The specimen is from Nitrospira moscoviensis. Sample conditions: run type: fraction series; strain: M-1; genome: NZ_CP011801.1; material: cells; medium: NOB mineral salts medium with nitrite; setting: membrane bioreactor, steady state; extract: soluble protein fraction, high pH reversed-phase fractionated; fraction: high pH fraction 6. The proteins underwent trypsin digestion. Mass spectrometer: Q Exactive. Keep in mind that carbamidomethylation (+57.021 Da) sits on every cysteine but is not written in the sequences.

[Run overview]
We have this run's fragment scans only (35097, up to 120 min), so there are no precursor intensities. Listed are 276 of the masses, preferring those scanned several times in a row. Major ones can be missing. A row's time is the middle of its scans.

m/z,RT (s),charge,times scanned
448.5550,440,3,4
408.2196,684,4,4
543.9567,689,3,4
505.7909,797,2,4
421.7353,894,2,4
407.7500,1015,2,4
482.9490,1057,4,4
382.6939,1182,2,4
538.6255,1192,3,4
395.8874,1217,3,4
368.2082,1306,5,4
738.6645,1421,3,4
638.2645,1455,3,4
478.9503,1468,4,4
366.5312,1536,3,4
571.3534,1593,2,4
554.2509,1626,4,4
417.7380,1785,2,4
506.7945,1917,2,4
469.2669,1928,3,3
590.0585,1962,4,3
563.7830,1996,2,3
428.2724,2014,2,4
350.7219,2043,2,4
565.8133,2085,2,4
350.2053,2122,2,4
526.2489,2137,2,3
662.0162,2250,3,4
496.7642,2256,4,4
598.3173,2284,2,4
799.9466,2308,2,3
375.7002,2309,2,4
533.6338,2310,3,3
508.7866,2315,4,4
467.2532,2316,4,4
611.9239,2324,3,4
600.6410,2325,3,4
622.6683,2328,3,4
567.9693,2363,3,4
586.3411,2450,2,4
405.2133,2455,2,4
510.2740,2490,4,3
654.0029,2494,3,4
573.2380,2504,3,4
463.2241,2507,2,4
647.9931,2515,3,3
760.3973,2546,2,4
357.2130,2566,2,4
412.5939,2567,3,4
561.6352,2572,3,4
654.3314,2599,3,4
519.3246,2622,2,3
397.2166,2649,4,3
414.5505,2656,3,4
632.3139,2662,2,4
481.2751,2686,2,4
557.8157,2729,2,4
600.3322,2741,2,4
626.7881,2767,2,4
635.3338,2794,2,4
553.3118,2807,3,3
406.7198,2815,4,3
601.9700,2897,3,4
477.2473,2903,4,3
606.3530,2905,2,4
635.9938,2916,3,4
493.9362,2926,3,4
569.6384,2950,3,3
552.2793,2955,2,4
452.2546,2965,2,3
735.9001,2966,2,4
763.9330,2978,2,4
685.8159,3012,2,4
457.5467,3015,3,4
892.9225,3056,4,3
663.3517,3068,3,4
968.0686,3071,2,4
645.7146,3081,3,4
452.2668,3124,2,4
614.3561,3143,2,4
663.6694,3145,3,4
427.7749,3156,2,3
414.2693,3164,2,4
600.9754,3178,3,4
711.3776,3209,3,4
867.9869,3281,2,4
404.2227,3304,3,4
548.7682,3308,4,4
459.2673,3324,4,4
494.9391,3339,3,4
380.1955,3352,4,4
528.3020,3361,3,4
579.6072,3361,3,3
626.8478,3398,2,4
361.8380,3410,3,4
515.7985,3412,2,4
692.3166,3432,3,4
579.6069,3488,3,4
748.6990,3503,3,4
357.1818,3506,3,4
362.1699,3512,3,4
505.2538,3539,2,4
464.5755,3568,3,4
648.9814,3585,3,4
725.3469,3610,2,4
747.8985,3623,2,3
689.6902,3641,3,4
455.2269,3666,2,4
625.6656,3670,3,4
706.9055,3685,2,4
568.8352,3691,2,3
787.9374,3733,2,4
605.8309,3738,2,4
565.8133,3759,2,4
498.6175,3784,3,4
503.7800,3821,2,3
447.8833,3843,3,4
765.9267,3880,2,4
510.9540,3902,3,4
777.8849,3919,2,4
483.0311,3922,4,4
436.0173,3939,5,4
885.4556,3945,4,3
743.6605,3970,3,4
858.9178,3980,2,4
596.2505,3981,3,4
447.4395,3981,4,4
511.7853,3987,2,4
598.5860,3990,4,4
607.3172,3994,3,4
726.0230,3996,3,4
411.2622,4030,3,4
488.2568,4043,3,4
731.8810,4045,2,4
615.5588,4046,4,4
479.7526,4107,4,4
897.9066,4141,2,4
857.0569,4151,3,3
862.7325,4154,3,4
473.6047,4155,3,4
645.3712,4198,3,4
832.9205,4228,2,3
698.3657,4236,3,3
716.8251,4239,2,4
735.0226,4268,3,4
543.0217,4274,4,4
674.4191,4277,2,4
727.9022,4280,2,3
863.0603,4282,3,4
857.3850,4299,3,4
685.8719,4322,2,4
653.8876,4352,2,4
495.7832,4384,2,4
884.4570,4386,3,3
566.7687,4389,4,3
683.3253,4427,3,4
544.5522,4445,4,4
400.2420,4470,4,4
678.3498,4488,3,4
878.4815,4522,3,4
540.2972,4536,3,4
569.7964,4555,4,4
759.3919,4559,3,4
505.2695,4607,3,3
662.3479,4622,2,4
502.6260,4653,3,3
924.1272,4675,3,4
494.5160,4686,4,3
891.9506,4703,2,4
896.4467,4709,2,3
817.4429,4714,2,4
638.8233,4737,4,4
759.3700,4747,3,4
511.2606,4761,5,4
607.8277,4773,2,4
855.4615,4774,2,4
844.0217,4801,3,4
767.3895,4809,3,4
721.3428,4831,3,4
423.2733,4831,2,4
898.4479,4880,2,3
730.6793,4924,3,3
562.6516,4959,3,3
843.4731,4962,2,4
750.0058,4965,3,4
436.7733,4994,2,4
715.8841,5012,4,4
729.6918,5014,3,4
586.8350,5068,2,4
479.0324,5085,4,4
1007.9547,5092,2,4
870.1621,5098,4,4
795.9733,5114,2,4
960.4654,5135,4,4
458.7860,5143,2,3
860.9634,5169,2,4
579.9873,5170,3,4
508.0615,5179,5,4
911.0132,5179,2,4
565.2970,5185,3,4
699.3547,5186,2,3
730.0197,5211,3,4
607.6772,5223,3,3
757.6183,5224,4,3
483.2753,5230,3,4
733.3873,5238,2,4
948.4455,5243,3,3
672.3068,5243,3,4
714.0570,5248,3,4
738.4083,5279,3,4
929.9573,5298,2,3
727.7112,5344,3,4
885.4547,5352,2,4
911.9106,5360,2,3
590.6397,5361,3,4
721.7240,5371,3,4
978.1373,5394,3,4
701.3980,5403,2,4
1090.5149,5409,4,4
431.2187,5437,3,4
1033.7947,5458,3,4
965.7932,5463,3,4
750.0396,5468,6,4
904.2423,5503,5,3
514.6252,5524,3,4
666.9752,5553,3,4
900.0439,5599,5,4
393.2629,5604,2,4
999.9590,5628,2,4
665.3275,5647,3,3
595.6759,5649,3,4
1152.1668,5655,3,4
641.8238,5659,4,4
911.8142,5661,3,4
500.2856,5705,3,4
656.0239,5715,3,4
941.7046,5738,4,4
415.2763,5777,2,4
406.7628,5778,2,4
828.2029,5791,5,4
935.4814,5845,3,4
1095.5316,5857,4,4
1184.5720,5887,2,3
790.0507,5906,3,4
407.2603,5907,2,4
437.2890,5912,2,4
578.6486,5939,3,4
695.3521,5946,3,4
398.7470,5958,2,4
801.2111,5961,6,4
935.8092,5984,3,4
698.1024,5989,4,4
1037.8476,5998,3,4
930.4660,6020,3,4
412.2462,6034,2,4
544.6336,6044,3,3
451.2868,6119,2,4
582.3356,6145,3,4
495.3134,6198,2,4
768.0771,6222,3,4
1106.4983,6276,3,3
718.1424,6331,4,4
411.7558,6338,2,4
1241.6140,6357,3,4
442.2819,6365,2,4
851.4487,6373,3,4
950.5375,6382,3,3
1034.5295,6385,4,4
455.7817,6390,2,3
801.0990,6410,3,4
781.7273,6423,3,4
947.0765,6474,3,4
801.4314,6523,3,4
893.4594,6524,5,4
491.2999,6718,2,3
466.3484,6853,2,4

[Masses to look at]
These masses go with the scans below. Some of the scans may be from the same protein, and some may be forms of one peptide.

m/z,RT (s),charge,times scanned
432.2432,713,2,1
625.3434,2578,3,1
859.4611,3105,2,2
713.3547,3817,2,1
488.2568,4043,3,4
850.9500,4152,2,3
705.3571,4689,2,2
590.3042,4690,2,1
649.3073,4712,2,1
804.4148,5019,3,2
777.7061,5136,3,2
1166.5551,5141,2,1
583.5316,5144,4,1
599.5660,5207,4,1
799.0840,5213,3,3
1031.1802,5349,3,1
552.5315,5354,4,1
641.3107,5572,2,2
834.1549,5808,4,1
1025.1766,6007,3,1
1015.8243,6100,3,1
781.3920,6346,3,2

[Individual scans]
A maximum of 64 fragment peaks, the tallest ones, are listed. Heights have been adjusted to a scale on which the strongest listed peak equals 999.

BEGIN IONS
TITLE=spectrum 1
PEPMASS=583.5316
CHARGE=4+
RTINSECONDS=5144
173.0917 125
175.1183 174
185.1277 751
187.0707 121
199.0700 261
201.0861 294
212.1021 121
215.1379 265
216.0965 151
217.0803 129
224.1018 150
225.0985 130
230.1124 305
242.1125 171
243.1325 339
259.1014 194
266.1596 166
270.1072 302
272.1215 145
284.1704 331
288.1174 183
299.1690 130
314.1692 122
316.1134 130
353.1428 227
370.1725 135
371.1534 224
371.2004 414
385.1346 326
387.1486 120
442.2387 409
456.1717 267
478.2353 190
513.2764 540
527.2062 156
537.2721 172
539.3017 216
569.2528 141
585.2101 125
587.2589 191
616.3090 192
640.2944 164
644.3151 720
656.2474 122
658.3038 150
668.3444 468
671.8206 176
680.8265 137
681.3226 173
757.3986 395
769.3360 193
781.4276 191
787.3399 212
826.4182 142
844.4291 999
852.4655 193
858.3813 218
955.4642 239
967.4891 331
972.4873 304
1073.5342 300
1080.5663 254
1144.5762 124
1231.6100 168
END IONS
Rank 1: ALEGTDAEAIESATQSLMAASHK, probability 0.99
Identified fragments: {"y8": 844.4291, "b2": 185.1277, "y6": 644.3151, "y5": 513.2764, "y3": 371.2004, "y4": 442.2387, "y7": 757.3986, "LE internal": 243.1325, "y2": 284.1704, "TQ internal": 230.1124, "y9": 972.4873, "EGT-H2O internal": 270.1072, "y10": 1073.5342, "AE internal": 201.0861, "LE-CO internal": 215.1379, "TD-H2O internal": 199.0700, "y9-NH3": 955.4642, "b9": 858.3813, "b8": 787.3399, "b8-H2O": 769.3360, "y12++": 616.3090, "b6": 587.2589, "y9-NH3++": 478.2353, "EGT internal": 288.1174, "y13-H2O++": 671.8206, "y13++ M+1": 681.3226, "y10++": 537.2721, "y12": 1231.6100, "y2-H2O": 266.1596, "b7-H2O": 640.2944, "QS internal": 216.0965, "b7": 658.3038, "AEA internal": 272.1215, "y8-H2O": 826.4182, "b6-H2O": 569.2528, "y13++": 680.8265, "SH internal": 225.0985, "DAE internal": 316.1134, "TD internal": 217.0803, "AT internal": 173.0917, "y11": 1144.5762, "b3": 314.1692, "EG internal": 187.0707, "TQ-H2O internal": 212.1021, "DAEA internal": 387.1486}
Probable second peptide in the scan: GSNLQAVIDAIEAGHVR/3 at m/z 583.98, with y1 175.1183, b3 259.1014, y5 539.3017, y6 668.3444, y7 781.4276, y8 852.4655, y9 967.4891

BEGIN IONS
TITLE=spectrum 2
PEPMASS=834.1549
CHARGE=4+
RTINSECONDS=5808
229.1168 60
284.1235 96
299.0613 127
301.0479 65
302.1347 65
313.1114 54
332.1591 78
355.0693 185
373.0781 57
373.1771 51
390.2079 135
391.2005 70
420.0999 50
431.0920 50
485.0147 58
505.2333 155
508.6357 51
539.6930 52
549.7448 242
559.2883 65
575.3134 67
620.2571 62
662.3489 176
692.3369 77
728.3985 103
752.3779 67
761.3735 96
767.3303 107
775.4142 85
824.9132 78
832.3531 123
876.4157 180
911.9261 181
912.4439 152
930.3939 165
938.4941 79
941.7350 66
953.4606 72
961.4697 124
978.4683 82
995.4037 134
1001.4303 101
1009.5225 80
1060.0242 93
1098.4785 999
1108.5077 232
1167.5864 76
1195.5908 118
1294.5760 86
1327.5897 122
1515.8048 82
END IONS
Rank 1: MRQTAEDYLGEKVTEAVITVPAYFDDSQR at M+1, probability 0.99
Identified fragments: {"y9": 1098.4785, "y9++": 549.7448, "b9": 1108.5077, "b16++": 911.9261, "b15++": 876.4157, "y7": 930.3939, "y4": 505.2333, "y3": 390.2079, "b17++": 961.4697, "b7": 832.3531, "y6": 767.3303, "y8": 1001.4303, "TAE-H2O internal": 284.1235, "b13++": 761.3735, "b19-NH3++": 1060.0242, "b11": 1294.5760, "PAY internal": 332.1591, "TAE internal": 302.1347, "y5": 620.2571, "y3-NH3": 373.1771}

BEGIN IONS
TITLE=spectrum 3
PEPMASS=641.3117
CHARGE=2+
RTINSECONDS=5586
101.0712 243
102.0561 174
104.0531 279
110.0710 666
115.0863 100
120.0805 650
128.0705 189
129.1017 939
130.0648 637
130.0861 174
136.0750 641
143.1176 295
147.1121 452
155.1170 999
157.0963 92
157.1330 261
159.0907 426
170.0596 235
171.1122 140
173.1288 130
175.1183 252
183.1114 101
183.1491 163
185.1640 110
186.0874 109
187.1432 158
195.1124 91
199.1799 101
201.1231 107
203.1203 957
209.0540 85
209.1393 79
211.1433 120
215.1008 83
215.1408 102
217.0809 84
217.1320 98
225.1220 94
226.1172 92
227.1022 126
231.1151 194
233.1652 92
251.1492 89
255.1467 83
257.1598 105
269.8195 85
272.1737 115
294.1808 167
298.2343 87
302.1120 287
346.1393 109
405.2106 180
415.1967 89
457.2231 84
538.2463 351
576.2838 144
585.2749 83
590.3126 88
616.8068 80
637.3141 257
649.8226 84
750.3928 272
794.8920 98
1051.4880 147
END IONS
Rank 1: VMDWLVDEFK, probability 0.99
Identified fragments: {"a2": 203.1203, "y1-H2O": 129.1017, "Imm-F": 120.0805, "y1": 147.1121, "Imm-W": 159.0907, "y4": 538.2463, "Imm-M": 104.0531, "y6": 750.3928, "y5": 637.3141, "b2": 231.1151, "y3-H2O": 405.2106, "y1-NH3": 130.0861, "y2": 294.1808, "y8": 1051.4880, "b3": 346.1393, "DWL internal": 415.1967, "LVDE internal": 457.2231}

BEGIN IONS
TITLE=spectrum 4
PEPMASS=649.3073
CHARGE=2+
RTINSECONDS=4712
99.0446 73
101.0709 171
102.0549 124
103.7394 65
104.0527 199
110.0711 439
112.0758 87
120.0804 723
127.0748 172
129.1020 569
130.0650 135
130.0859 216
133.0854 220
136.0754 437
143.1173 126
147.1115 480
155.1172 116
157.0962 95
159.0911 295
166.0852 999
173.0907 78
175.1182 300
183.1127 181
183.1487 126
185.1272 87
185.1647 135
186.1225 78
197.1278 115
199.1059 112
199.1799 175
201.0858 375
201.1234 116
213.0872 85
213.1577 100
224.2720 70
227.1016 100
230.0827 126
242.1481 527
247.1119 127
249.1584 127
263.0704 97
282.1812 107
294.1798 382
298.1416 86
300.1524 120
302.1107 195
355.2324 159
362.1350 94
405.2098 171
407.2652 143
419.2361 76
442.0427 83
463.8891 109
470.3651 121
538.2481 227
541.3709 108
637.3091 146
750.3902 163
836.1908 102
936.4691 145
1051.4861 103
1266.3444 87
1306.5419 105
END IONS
Against scan 3, the neutral mass is about 15.99 Da heavier. The peaks in common include scan 3's y1, y2, y4, y5, y6 and y8. Moved by the same mass: that scan's b2 to 247.1119, b3 to 362.1350.
Rank 1: VM(ox)DWLVDEFK, probability 0.99
Identified fragments: {"Imm-F": 120.0804, "y1-H2O": 129.1020, "y1": 147.1115, "y2": 294.1798, "Imm-W": 159.0911, "y4": 538.2481, "y1-NH3": 130.0859, "Imm-M": 104.0527, "b2-CH4SO": 183.1127, "y3-H2O": 405.2098, "y6": 750.3902, "y5": 637.3091, "y7": 936.4691, "b2": 247.1119, "Imm-E": 102.0549, "y8": 1051.4861, "b3": 362.1350}

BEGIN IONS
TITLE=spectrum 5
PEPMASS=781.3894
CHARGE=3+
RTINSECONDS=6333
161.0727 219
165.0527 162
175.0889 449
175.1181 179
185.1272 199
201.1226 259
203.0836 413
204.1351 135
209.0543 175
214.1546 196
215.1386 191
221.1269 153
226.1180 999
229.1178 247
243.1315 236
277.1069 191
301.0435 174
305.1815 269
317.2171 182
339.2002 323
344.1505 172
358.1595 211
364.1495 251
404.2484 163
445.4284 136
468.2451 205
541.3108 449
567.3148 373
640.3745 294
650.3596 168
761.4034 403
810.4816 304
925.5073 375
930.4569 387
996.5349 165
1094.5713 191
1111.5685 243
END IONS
Rank 1: GMPQIEVTFDIDAN(deam)GIVHVSAK, probability 0.90
Identified fragments: {"y5": 541.3108, "y9": 925.5073, "PQIEV internal": 567.3148, "PQI internal": 339.2002, "y8": 810.4816, "y6": 640.3745, "y3": 305.1815, "y2-NH3": 201.1226, "TFD internal": 364.1495, "y11": 1111.5685, "a2": 161.0727, "PQIE internal": 468.2451, "y10": 996.5349, "y4": 404.2484}

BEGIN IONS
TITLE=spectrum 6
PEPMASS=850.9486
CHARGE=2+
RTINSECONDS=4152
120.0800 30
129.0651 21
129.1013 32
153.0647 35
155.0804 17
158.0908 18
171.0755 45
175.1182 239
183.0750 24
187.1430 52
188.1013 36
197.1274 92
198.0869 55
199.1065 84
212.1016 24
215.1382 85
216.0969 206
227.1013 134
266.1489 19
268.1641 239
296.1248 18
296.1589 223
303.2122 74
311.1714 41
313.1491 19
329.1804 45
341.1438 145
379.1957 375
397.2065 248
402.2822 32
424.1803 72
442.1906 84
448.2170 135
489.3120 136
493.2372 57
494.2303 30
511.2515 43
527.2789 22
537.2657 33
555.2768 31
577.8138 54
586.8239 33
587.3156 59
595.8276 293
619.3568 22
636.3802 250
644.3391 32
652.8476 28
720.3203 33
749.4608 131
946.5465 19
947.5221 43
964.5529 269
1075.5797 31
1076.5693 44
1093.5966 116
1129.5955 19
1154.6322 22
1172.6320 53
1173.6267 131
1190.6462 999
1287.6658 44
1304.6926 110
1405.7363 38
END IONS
Rank 1: (pyro)-QAITNPENTIFSVKR, probability 0.99
Identified fragments: {"y10": 1190.6462, "b4-H2O": 379.1957, "y10++": 595.8276, "y8": 964.5529, "y5": 636.3802, "b4": 397.2065, "y1": 175.1182, "a3": 268.1641, "b3": 296.1589, "TN internal": 216.0969, "NPE internal": 341.1438, "y4": 489.3120, "PE internal": 227.1013, "y10-NH3": 1173.6267, "y6": 749.4608, "y9": 1093.5966, "y11": 1304.6926, "IT-H2O internal": 197.1274, "IT internal": 215.1382, "PE-CO internal": 199.1065, "TNPE internal": 442.1906, "y2": 303.2122, "y10-NH3++": 587.3156, "b5-H2O": 493.2372, "TN-H2O internal": 198.0869, "y10-H2O": 1172.6320, "IT-CO internal": 187.1430, "ITN internal": 329.1804, "y11-NH3": 1287.6658, "y9-NH3": 1076.5693, "y8-NH3": 947.5221, "b5": 511.2515, "ITN-H2O internal": 311.1714, "y12": 1405.7363, "TN-CO internal": 188.1013, "b7-NH3": 720.3203, "y10-H2O++": 586.8239, "y3": 402.2822, "y11-NH3++": 644.3391, "y9-H2O": 1075.5797, "PENTI internal": 555.2768, "Imm-F": 120.0800, "y11++": 652.8476, "NP internal": 212.1016, "b2": 183.0750, "y5-NH3": 619.3568, "y8-H2O": 946.5465, "TNP internal": 313.1491, "y1-NH3": 158.0908, "a2": 155.0804}

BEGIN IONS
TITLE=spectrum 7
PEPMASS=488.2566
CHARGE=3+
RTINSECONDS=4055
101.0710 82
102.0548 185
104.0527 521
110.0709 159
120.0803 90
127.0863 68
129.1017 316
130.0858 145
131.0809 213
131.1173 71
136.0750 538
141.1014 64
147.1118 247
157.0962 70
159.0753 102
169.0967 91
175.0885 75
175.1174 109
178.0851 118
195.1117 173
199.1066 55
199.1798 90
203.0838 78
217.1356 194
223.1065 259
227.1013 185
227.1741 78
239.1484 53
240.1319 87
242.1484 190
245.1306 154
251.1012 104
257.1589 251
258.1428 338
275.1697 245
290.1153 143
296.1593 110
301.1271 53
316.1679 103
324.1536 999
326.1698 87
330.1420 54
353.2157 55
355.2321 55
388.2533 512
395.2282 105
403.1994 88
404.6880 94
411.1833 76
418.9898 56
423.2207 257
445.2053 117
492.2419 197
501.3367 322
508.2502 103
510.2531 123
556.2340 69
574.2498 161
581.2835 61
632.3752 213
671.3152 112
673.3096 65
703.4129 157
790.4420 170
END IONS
Rank 1: YSPPEVSAMILQK, probability 0.99
Identified fragments: {"PPE internal": 324.1536, "Imm-Y": 136.0750, "Imm-M": 104.0527, "y3": 388.2533, "y2-NH3": 258.1428, "y4": 501.3367, "y1-H2O": 129.1017, "a2": 223.1065, "PPEV internal": 423.2207, "y2-H2O": 257.1589, "y1": 147.1118, "y2": 275.1697, "y5": 632.3752, "SA-CO internal": 131.0809, "MI-CO internal": 217.1356, "LQ internal": 242.1484, "PE internal": 227.1013, "Imm-E": 102.0548, "PP internal": 195.1117, "y7": 790.4420, "b5": 574.2498, "y6": 703.4129, "MI internal": 245.1306, "y1-NH3": 130.0858, "SAM internal": 290.1153, "PPEVS internal": 510.2531, "b4": 445.2053, "b2": 251.1012, "AMI internal": 316.1679, "SA internal": 159.0753, "IL-CO internal": 199.1798, "SAMI internal": 403.1994, "PEV internal": 326.1698, "Imm-Q": 101.0710, "AM internal": 203.0838, "IL internal": 227.1741, "SPPE internal": 411.1833, "AM-CO internal": 175.0885, "b5-H2O": 556.2340, "b6": 673.3096, "ILQ internal": 355.2321, "PE-CO internal": 199.1066, "b3-H2O": 330.1420}

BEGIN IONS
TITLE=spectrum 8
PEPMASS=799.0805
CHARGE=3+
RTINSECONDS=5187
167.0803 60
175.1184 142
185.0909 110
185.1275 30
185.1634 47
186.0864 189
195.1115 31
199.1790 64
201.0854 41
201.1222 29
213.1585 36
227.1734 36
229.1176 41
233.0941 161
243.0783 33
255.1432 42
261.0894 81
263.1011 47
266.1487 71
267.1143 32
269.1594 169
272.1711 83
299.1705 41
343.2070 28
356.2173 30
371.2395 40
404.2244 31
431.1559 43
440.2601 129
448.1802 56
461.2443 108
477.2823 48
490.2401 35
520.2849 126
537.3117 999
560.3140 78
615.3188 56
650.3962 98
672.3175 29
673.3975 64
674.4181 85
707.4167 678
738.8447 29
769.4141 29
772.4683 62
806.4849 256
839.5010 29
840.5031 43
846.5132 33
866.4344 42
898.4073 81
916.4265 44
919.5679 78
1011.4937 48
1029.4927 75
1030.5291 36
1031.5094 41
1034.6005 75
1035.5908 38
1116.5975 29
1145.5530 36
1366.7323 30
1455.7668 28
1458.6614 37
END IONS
Rank 1: EMANDNKLLGQFDLVGIPPAPR, probability 0.99
Identified fragments: {"y5": 537.3117, "y7": 707.4167, "y8": 806.4849, "AN internal": 186.0864, "y5++": 269.1594, "a2": 233.0941, "y1": 175.1184, "y4": 440.2601, "y5-NH3": 520.2849, "y6": 650.3962, "y2": 272.1711, "b8-H2O": 898.4073, "b2": 261.0894, "y9": 919.5679, "y10": 1034.6005, "b9": 1029.4927, "PPA internal": 266.1487, "LL-CO internal": 199.1790, "GQFD internal": 448.1802, "b9-H2O": 1011.4937, "FD internal": 263.1011, "LV-CO internal": 185.1634, "y2-NH3": 255.1432, "DL internal": 229.1176, "LGQ internal": 299.1705, "b13-H2O": 1458.6614, "LV internal": 213.1585, "LL internal": 227.1734, "b2-H2O": 243.0783, "PP internal": 195.1115, "y13": 1366.7323, "b13++": 738.8447, "b12-H2O++": 672.3175, "DL-CO internal": 201.1222, "y3": 343.2070}

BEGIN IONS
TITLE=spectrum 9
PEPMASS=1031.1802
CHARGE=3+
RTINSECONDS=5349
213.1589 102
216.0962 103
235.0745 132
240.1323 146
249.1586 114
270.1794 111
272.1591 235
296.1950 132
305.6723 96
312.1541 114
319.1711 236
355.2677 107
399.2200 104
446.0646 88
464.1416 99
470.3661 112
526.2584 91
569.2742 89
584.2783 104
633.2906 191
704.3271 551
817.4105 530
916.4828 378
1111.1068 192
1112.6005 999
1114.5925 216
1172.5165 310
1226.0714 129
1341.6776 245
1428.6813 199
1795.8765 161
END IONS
Rank 1: VIGIDLGTTNSCVAIM(ox)SGGDPVVIANAEGSR at M+2, probability 0.90
Identified fragments: {"y11": 1112.6005, "y7": 704.3271, "y8": 817.4105, "y9": 916.4828, "y14": 1341.6776, "y3": 319.1711, "LGT internal": 272.1591, "y6": 633.2906, "PVV internal": 296.1950, "M(ox)S internal": 235.0745, "DPV internal": 312.1541, "b3": 270.1794, "IGID internal": 399.2200, "y4-NH3++": 216.0962, "b2": 213.1589}

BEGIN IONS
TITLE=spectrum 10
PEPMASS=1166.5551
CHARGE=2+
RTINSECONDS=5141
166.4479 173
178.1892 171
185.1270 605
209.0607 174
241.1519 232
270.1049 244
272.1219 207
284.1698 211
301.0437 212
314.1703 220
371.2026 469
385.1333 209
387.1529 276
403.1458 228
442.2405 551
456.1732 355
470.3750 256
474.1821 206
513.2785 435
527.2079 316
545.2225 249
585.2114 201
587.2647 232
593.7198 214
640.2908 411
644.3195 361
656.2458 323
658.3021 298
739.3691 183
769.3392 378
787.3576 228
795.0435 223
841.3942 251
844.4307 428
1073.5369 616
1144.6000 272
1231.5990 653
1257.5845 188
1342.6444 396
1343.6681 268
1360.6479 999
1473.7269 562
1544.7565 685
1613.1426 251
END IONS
Rank 1: ALEGTDAEAIESATQSLMAASHK at M+1, probability 0.99
Identified fragments: {"y13": 1360.6479, "y15": 1544.7565, "y12": 1231.5990, "y10": 1073.5369, "b2": 185.1270, "y14": 1473.7269, "y4": 442.2405, "y3": 371.2026, "y5": 513.2785, "y8": 844.4307, "b7-H2O": 640.2908, "y13-H2O": 1342.6444, "b8-H2O": 769.3392, "y6": 644.3195, "b7": 658.3021, "DAEA internal": 387.1529, "b6": 587.2647, "EGTD internal": 403.1458, "b8": 787.3576, "b3": 314.1703, "y2": 284.1698, "AEA internal": 272.1219}

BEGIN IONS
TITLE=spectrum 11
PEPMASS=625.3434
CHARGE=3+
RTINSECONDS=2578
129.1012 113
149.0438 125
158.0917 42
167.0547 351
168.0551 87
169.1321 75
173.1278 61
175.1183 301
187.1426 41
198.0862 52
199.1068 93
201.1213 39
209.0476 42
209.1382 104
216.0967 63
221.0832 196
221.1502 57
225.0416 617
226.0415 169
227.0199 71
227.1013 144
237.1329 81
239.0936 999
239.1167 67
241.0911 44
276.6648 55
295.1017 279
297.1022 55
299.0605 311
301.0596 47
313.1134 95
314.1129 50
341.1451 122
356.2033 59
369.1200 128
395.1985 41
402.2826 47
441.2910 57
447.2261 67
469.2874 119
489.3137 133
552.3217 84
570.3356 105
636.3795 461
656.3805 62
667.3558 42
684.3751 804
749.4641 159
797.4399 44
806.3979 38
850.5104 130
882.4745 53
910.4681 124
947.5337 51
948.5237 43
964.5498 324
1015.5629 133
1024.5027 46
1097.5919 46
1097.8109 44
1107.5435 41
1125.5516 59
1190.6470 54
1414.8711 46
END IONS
Relative to scan 6, this peptide measures about 173.13 Da heavier. Recurring here: that scan's y1, y3, y4, y5, y6, y8 and y10. Moved by the same mass: that scan's b2 to 356.2033 (b3 here), b3 to 469.2874 (b4 here), b4 to 570.3356 (b5 here), b5 to 684.3751 (b6 here).
Rank 1: RQAITNPENTIFSVKR, probability 0.99
Identified fragments: {"b6": 684.3751, "y5": 636.3795, "y8": 964.5498, "y1": 175.1183, "y6": 749.4641, "y4": 489.3137, "y7": 850.5104, "b8": 910.4681, "NPE internal": 341.1451, "b4": 469.2874, "b5": 570.3356, "b5-H2O": 552.3217, "b8-NH3++": 447.2261, "a6": 656.3805, "b3": 356.2033, "b10": 1125.5516, "a4": 441.2910, "b5-H2O++": 276.6648, "y10": 1190.6470, "a8": 882.4745, "y8-NH3": 947.5337, "y3": 402.2826, "b9": 1024.5027, "y1-NH3": 158.0917, "b6-NH3": 667.3558, "b10-H2O": 1107.5435}

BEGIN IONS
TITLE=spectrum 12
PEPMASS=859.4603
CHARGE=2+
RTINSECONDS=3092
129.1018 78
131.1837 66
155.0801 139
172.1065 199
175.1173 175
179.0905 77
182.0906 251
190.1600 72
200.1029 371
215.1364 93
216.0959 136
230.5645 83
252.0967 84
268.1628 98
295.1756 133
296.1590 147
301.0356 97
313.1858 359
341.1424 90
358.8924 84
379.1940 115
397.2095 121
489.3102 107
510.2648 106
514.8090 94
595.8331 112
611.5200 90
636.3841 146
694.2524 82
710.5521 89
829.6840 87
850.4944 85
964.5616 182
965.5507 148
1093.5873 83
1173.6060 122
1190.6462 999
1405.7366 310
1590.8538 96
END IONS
Compared with scan 6, this peptide measures about 17.02 Da heavier. Shared peaks include that scan's y1, y4, y5, y8, y9, y10, y10++ and y12. Moved by the same mass: scan 6's b2 to 200.1029, b3 to 313.1858.
Rank 1: QAITNPENTIFSVKR, probability 0.99
Identified fragments: {"y10": 1190.6462, "b2": 200.1029, "b3": 313.1858, "y12": 1405.7366, "b2-H2O": 182.0906, "a2": 172.1065, "y8": 964.5616, "y1": 175.1173, "b3-NH3": 296.1590, "y5": 636.3841, "TN internal": 216.0959, "b3-H2O": 295.1756, "y10-NH3": 1173.6060, "b4-NH3": 397.2095, "y10++": 595.8331, "y4": 489.3102, "b5-H2O": 510.2648, "IT internal": 215.1364, "NPE internal": 341.1424, "y9": 1093.5873}

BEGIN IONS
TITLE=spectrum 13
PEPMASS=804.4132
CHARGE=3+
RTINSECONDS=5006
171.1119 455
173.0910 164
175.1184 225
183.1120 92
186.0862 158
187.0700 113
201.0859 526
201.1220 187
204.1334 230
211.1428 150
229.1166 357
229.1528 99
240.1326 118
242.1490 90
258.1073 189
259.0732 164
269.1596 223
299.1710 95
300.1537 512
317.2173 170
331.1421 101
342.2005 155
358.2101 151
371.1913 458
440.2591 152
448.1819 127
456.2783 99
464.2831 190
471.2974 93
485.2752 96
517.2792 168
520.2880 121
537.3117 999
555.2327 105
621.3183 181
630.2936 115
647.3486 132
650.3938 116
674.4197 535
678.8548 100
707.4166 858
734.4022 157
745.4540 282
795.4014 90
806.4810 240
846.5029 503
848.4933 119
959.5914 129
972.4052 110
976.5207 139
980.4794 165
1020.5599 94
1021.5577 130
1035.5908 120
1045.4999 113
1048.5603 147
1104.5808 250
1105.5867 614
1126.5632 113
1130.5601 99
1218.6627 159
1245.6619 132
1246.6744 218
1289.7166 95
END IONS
Relative to scan 8, the neutral mass is about 16.00 Da heavier. The peaks in common include scan 8's y1, y4, y5, y5++, y6, y7 and y8. Moved by the same mass: scan 8's b9 to 1045.4999.
Rank 1: EM(ox)ANDNKLLGQFDLVGIPPAPR, probability 0.90
Identified fragments: {"y5": 537.3117, "y7": 707.4166, "y8": 806.4810, "y1": 175.1184, "y5++": 269.1596, "b2-H2O": 259.0732, "y4": 440.2591, "GQFD internal": 448.1819, "y5-NH3": 520.2880, "y6": 650.3938, "b9": 1045.4999, "LGQ internal": 299.1710}

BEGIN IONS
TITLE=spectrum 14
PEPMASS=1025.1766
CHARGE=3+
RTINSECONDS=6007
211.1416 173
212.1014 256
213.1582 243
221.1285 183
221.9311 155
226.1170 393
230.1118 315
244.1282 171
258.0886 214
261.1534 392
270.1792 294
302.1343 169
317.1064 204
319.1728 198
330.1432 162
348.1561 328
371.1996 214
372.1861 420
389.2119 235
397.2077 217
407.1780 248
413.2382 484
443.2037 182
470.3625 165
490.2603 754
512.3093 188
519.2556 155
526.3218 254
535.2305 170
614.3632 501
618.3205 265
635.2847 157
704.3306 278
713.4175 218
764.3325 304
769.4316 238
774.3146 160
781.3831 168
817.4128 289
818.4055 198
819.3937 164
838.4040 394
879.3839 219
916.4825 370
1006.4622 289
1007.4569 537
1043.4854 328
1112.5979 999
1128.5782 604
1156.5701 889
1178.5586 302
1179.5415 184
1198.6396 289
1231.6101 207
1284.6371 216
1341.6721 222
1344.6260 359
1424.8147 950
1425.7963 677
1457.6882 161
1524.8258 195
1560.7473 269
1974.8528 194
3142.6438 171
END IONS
Rank 1: VIGIDLGTTNSCVAIMSGGDPVVIANAEGSR, probability 0.90
Identified fragments: {"y11": 1112.5979, "y9": 916.4825, "b3": 270.1792, "y8": 817.4128, "y7": 704.3306, "b2": 213.1582, "b8": 769.4316, "y14": 1341.6721, "y13": 1284.6371, "b12": 1231.6101, "y3": 319.1728, "y5": 519.2556}

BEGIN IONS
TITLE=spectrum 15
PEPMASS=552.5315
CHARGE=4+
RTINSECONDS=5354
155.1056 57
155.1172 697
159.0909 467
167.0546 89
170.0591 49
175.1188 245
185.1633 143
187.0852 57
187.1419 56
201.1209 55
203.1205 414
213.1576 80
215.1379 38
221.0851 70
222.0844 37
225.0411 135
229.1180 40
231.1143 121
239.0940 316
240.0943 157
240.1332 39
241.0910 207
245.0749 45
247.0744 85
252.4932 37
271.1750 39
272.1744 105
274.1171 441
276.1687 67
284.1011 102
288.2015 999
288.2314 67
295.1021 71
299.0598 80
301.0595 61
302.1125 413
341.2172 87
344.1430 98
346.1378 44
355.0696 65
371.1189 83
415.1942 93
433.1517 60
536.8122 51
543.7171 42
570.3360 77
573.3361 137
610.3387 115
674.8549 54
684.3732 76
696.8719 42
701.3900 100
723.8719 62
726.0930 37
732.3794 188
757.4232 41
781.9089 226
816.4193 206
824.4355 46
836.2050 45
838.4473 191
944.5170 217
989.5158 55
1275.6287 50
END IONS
Rank 1: VMDWLVDEFKKDQGIDLR, probability 0.99
Identified fragments: {"y2": 288.2015, "Imm-W": 159.0909, "DW-CO internal": 274.1171, "a2": 203.1205, "DW internal": 302.1125, "y1": 175.1188, "y13++": 781.9089, "y8": 944.5170, "y7": 816.4193, "y14++": 838.4473, "y12++": 732.3794, "LV-CO internal": 185.1633, "y5": 573.3361, "b2": 231.1143, "y10++": 610.3387, "y6": 701.3900, "VDE internal": 344.1430, "DWL internal": 415.1942, "MD internal": 247.0744, "LV internal": 213.1576, "y6-NH3": 684.3732, "FK internal": 276.1687, "y12-NH3++": 723.8719, "MDW internal": 433.1517, "ID-CO internal": 201.1209, "y11++": 674.8549, "y9++": 536.8122, "DE internal": 245.0749, "b3": 346.1378, "ID internal": 229.1180, "y2-NH3": 271.1750}

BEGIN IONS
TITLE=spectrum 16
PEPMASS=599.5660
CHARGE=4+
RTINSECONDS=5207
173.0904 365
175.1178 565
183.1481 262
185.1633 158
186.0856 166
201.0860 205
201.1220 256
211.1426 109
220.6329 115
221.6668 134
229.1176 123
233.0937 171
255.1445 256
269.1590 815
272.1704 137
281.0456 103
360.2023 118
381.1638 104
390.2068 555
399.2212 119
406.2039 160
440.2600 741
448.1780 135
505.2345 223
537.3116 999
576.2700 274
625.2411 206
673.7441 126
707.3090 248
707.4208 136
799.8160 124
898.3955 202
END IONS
The same neutral mass as scan 8, at another charge and at about the same time. The peaks in common include scan 8's y1, y2, y4, y5, y5++ and y7.
Rank 1: EMANDNKLLGQFDLVGIPPAPR, probability 0.60; else anything else, probability 0.40
Identified fragments: {"y5": 537.3116, "y5++": 269.1590, "y4": 440.2600, "y1": 175.1178, "IP-CO internal": 183.1481, "DL-CO internal": 201.1220, "y2-NH3": 255.1445, "b8-H2O": 898.3955, "a2": 233.0937, "AN internal": 186.0856, "y2": 272.1704, "y7": 707.4208, "GQFD internal": 448.1780, "DL internal": 229.1176, "y4++": 220.6329, "IP internal": 211.1426}

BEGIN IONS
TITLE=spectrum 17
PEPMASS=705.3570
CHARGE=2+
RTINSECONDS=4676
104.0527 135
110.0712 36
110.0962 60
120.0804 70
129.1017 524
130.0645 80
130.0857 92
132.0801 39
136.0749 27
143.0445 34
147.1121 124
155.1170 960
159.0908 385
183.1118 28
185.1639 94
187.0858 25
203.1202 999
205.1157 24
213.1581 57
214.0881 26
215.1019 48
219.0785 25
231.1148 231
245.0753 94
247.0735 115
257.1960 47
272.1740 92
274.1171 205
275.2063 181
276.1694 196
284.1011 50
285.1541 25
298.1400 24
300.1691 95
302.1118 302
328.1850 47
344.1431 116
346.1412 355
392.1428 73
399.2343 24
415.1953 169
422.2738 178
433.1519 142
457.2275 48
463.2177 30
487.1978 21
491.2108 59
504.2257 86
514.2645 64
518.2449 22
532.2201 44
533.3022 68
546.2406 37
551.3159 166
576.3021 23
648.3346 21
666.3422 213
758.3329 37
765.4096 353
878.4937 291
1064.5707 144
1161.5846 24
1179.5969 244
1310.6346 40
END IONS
Against scan 3, the neutral mass is about 128.09 Da heavier. Shared peaks include scan 3's b2, b3 and y1. Shifted by that mass: scan 3's y2 to 422.2738 (y3 here), y4 to 666.3422 (y5 here), y5 to 765.4096 (y6 here), y6 to 878.4937 (y7 here), y8 to 1179.5969 (y9 here).
Rank 1: VMDWLVDEFKK, probability 0.99
Identified fragments: {"a2": 203.1202, "y1-H2O": 129.1017, "Imm-W": 159.0908, "b3": 346.1412, "y6": 765.4096, "DW internal": 302.1118, "y7": 878.4937, "y9": 1179.5969, "b2": 231.1148, "y5": 666.3422, "DW-CO internal": 274.1171, "FK internal": 276.1694, "y2": 275.2063, "y3": 422.2738, "DWL internal": 415.1953, "y4": 551.3159, "y8": 1064.5707, "MDW internal": 433.1519, "Imm-M": 104.0527, "y1": 147.1121, "VDE internal": 344.1431, "MD internal": 247.0735, "WL internal": 300.1691, "DE internal": 245.0753, "LV-CO internal": 185.1639, "y1-NH3": 130.0857, "WL-CO internal": 272.1740, "a4": 504.2257, "DEF internal": 392.1428, "Imm-F": 120.0804, "y4-H2O": 533.3022, "DWLV internal": 514.2645, "VDEF internal": 491.2108, "LV internal": 213.1581, "VD internal": 215.1019, "LVDE internal": 457.2275, "LVD internal": 328.1850, "y2-H2O": 257.1960, "b4": 532.2201, "y10": 1310.6346, "MD-CO internal": 219.0785, "WLV internal": 399.2343, "y9-H2O": 1161.5846, "y5-H2O": 648.3346}

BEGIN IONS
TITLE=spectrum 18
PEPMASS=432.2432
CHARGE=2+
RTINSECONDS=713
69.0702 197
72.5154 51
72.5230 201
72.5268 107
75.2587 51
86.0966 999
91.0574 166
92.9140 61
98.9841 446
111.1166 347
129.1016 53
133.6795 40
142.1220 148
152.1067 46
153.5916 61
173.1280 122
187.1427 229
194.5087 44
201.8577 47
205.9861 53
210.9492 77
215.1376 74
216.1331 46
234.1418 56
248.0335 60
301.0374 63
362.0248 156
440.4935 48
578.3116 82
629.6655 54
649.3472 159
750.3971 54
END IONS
Rank 1: ITASSGLSK, probability 0.99
Identified fragments: {"Imm-L/I": 86.0966, "a2": 187.1427, "y7": 649.3472, "y6": 578.3116, "b2": 215.1376, "y2": 234.1418, "y8": 750.3971, "y1-H2O": 129.1016, "y2-H2O": 216.1331}

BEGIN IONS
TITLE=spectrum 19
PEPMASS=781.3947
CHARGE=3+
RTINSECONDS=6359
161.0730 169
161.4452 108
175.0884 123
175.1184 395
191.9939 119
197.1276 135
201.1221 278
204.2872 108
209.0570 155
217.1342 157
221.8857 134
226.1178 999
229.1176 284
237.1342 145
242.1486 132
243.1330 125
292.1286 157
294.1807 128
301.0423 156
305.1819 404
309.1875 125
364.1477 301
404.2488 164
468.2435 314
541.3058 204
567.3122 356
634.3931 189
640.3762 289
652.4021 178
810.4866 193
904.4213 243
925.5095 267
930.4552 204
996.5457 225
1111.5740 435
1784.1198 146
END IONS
The same precursor as scan 5 and at about the same time. Recurring here: scan 5's y3, y4, y5, y6, y8, y9, y10 and y11.
Rank 1: GMPQIEVTFDIDAN(deam)GIVHVSAK, probability 0.90
Identified fragments: {"y11": 1111.5740, "y3": 305.1819, "PQIEV internal": 567.3122, "PQIE internal": 468.2435, "TFD internal": 364.1477, "y6": 640.3762, "y2-NH3": 201.1221, "y9": 925.5095, "y10": 996.5457, "y5": 541.3058, "y8": 810.4866, "a2": 161.0730, "y4": 404.2488}

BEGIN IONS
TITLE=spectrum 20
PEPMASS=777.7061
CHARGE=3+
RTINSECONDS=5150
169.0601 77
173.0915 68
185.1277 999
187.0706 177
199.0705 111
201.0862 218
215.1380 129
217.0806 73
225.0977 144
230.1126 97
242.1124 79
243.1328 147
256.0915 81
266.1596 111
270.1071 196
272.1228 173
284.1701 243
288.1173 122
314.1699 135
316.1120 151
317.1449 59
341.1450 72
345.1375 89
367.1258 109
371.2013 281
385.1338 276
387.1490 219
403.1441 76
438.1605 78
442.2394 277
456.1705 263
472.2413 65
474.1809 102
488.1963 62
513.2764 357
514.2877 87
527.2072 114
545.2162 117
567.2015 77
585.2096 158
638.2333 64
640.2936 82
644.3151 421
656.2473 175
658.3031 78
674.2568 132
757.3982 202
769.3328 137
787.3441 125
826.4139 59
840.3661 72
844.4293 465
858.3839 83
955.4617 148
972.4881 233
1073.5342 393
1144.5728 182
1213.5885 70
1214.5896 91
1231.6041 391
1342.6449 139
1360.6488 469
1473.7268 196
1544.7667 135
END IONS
Same neutral mass as scan 1, in a different charge state and at about the same time. Recurring here: scan 1's y5, y6, y7, y8, y9, y10, y11 and y12.
Rank 1: ALEGTDAEAIESATQSLMAASHK, probability 0.99
Identified fragments: {"b2": 185.1277, "y13": 1360.6488, "y8": 844.4293, "y6": 644.3151, "y10": 1073.5342, "y12": 1231.6041, "y5": 513.2764, "y3": 371.2013, "y4": 442.2394, "y2": 284.1701, "y9": 972.4881, "DAEA internal": 387.1490, "AE internal": 201.0862, "y7": 757.3982, "EGT-H2O internal": 270.1071, "y14": 1473.7268, "y11": 1144.5728, "EG internal": 187.0706, "AEA internal": 272.1228, "DAE internal": 316.1120, "y9-NH3": 955.4617, "LE internal": 243.1328, "SH internal": 225.0977, "y13-H2O": 1342.6449, "b8-H2O": 769.3328, "y15": 1544.7667, "b3": 314.1699, "LE-CO internal": 215.1380, "b8": 787.3441, "EGT internal": 288.1173, "y2-H2O": 266.1596, "TD-H2O internal": 199.0705, "TQ internal": 230.1126, "y12-H2O M+1": 1214.5896, "GTDA internal": 345.1375, "b9": 858.3839, "b7-H2O": 640.2936, "b7": 658.3031, "EG-H2O internal": 169.0601, "EGTD internal": 403.1441, "TD internal": 217.0806, "b9-H2O": 840.3661, "y12-H2O": 1213.5885, "AT internal": 173.0915, "b5": 472.2413, "TQS internal": 317.1449, "y8-H2O": 826.4139}

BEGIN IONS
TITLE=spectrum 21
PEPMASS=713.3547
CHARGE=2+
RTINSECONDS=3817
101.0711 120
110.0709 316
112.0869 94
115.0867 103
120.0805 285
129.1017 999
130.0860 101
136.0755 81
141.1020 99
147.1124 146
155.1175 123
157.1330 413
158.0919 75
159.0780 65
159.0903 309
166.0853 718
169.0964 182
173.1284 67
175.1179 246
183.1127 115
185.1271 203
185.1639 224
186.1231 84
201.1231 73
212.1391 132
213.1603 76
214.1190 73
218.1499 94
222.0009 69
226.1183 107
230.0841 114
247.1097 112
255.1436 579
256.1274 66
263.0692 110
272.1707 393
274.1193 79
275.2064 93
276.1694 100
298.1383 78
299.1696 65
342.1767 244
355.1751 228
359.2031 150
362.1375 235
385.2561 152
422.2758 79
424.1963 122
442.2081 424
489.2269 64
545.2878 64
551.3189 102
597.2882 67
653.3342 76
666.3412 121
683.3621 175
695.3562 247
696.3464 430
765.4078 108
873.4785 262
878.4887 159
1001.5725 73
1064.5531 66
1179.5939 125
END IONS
Against scan 17, the neutral mass is about 16.00 Da heavier. Shared peaks include that scan's y2, y3, y4, y5, y6, y7, y8 and y9. Moved by the same mass: that scan's b2 to 247.1097, b3 to 362.1375.
Rank 1: VM(ox)DWLVDEFKK, probability 0.99
Identified fragments: {"y1-H2O": 129.1017, "Imm-W": 159.0903, "Imm-F": 120.0805, "b3": 362.1375, "y7": 878.4887, "y1": 147.1124, "y9": 1179.5939, "y5": 666.3412, "b2-CH4SO": 183.1127, "b2": 247.1097, "y6": 765.4078, "y4": 551.3189, "y1-NH3": 130.0860, "y2": 275.2064, "y3": 422.2758, "b3-CH4SO": 298.1383, "y8": 1064.5531}

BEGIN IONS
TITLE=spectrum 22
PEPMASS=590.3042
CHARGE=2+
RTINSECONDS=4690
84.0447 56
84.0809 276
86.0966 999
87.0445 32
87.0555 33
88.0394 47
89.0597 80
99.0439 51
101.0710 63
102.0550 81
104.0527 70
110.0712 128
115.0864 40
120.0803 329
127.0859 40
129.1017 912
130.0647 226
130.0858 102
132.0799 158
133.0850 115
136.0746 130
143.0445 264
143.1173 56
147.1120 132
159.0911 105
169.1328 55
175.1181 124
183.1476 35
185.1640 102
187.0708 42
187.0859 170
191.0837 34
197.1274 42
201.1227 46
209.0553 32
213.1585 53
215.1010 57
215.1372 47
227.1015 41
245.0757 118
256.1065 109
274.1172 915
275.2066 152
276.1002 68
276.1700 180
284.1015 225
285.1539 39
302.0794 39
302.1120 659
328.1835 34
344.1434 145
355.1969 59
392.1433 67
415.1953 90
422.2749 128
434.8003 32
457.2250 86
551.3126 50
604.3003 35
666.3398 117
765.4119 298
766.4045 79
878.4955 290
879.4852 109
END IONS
Against scan 17, the neutral mass is about 230.11 Da lighter. Recurring here: scan 17's y1, y2, y3, y4, y5, y6 and y7. Moved by the same mass: scan 17's b4 to 302.1120 (b2 here).
Rank 1: DWLVDEFKK, probability 0.99
Identified fragments: {"Imm-L/I": 86.0966, "a2": 274.1172, "y1-H2O": 129.1017, "b2": 302.1120, "Imm-F": 120.0803, "y6": 765.4119, "y7": 878.4955, "Imm-K-NH3": 84.0809, "b2-H2O": 284.1015, "FK internal": 276.1700, "y2": 275.2066, "VDE internal": 344.1434, "y1": 147.1120, "y3": 422.2749, "DE internal": 245.0757, "y5": 666.3398, "Imm-W": 159.0911, "y1-NH3": 130.0858, "LV-CO internal": 185.1640, "b3": 415.1953, "LVDE internal": 457.2250, "Imm-E": 102.0550, "DEF internal": 392.1433, "VD internal": 215.1010, "Imm-E-H2O": 84.0447, "LV internal": 213.1585, "y4": 551.3126, "a1": 88.0394, "LVD internal": 328.1835}

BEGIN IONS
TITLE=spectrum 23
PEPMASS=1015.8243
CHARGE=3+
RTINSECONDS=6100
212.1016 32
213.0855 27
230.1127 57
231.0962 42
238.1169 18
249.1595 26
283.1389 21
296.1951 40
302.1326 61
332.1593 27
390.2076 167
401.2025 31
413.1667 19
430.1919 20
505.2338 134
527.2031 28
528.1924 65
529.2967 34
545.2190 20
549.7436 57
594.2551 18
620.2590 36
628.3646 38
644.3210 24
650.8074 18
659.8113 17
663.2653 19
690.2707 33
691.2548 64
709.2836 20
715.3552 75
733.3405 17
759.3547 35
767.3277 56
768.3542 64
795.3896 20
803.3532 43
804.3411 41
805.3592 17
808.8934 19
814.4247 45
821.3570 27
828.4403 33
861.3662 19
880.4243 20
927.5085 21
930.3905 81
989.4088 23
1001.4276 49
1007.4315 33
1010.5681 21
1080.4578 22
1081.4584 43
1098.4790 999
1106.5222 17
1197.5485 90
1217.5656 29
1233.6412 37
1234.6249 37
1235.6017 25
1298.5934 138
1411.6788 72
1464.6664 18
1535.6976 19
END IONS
Rank 1: QTAEDYLGEKVTEAVITVPAYFDDSQR, probability 0.99
Identified fragments: {"y9": 1098.4790, "y3": 390.2076, "y11": 1298.5934, "y4": 505.2338, "y10": 1197.5485, "y7": 930.3905, "y12": 1411.6788, "b5-NH3": 528.1924, "b14++": 768.3542, "b6-NH3": 691.2548, "TAE internal": 302.1326, "b2": 230.1127, "y9++": 549.7436, "y6": 767.3277, "y8": 1001.4276, "y9-NH3": 1081.4584, "b7-H2O": 803.3532, "TE internal": 231.0962, "b7-NH3": 804.3411, "y5": 620.2590, "b14-H2O++": 759.3547, "b6-H2O": 690.2707, "b9": 1007.4315, "b2-H2O": 212.1016, "VTEA internal": 401.2025, "b11-NH3": 1217.5656, "b5-H2O": 527.2031, "b7": 821.3570, "PAY internal": 332.1593, "b2-NH3": 213.0855, "b9-H2O": 989.4088, "b3-H2O": 283.1389, "b4": 430.1919, "b5": 545.2190, "PAYFDD internal": 709.2836, "b4-NH3": 413.1667, "b8-NH3": 861.3662, "b15-H2O++": 808.8934, "PAYFD internal": 594.2551, "b13": 1464.6664, "b12-NH3++": 659.8113}

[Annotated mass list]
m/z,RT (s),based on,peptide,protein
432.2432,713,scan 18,ITASSGLSK,dnaK
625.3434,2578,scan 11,RQAITNPENTIFSVKR,dnaK
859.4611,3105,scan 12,QAITNPENTIFSVKR,dnaK
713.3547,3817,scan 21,VM(ox)DWLVDEFKK,dnaK
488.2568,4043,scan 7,YSPPEVSAMILQK,dnaK
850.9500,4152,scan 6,(pyro)-QAITNPENTIFSVKR,dnaK
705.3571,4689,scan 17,VMDWLVDEFKK,dnaK
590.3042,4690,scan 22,DWLVDEFKK,dnaK
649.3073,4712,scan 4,VM(ox)DWLVDEFK,dnaK
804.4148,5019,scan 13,EM(ox)ANDNKLLGQFDLVGIPPAPR,dnaK
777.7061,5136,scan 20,ALEGTDAEAIESATQSLMAASHK,dnaK
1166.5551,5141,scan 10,ALEGTDAEAIESATQSLMAASHK at M+1,dnaK
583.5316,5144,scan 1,ALEGTDAEAIESATQSLMAASHK,dnaK
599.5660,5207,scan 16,EMANDNKLLGQFDLVGIPPAPR (uncertain),"dnaK, if the peptide is right"
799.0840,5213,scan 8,EMANDNKLLGQFDLVGIPPAPR,dnaK
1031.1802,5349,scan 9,VIGIDLGTTNSCVAIM(ox)SGGDPVVIANAEGSR at M+2,dnaK
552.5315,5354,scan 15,VMDWLVDEFKKDQGIDLR,dnaK
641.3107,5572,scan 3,VMDWLVDEFK,dnaK
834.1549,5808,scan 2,MRQTAEDYLGEKVTEAVITVPAYFDDSQR at M+1,dnaK
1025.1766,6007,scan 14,VIGIDLGTTNSCVAIMSGGDPVVIANAEGSR,dnaK
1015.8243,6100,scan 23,QTAEDYLGEKVTEAVITVPAYFDDSQR,dnaK
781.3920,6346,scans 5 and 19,GMPQIEVTFDIDAN(deam)GIVHVSAK,dnaK

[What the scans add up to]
- Scans 1, 2, 3, 4, 5, 6, 7, 8, 9, 10, 11, 12, 13, 14, 15, 17, 18, 19, 20, 21, 22 and 23: 14 peptides of Chaperone protein DnaK (dnaK, A0A0K2GDF1). These scans cover residues 4-34, 56-71, 110-151, 231-248, 441-484, 496-504 and 570-592 of its 639 residues. Scan 16 may belong here too.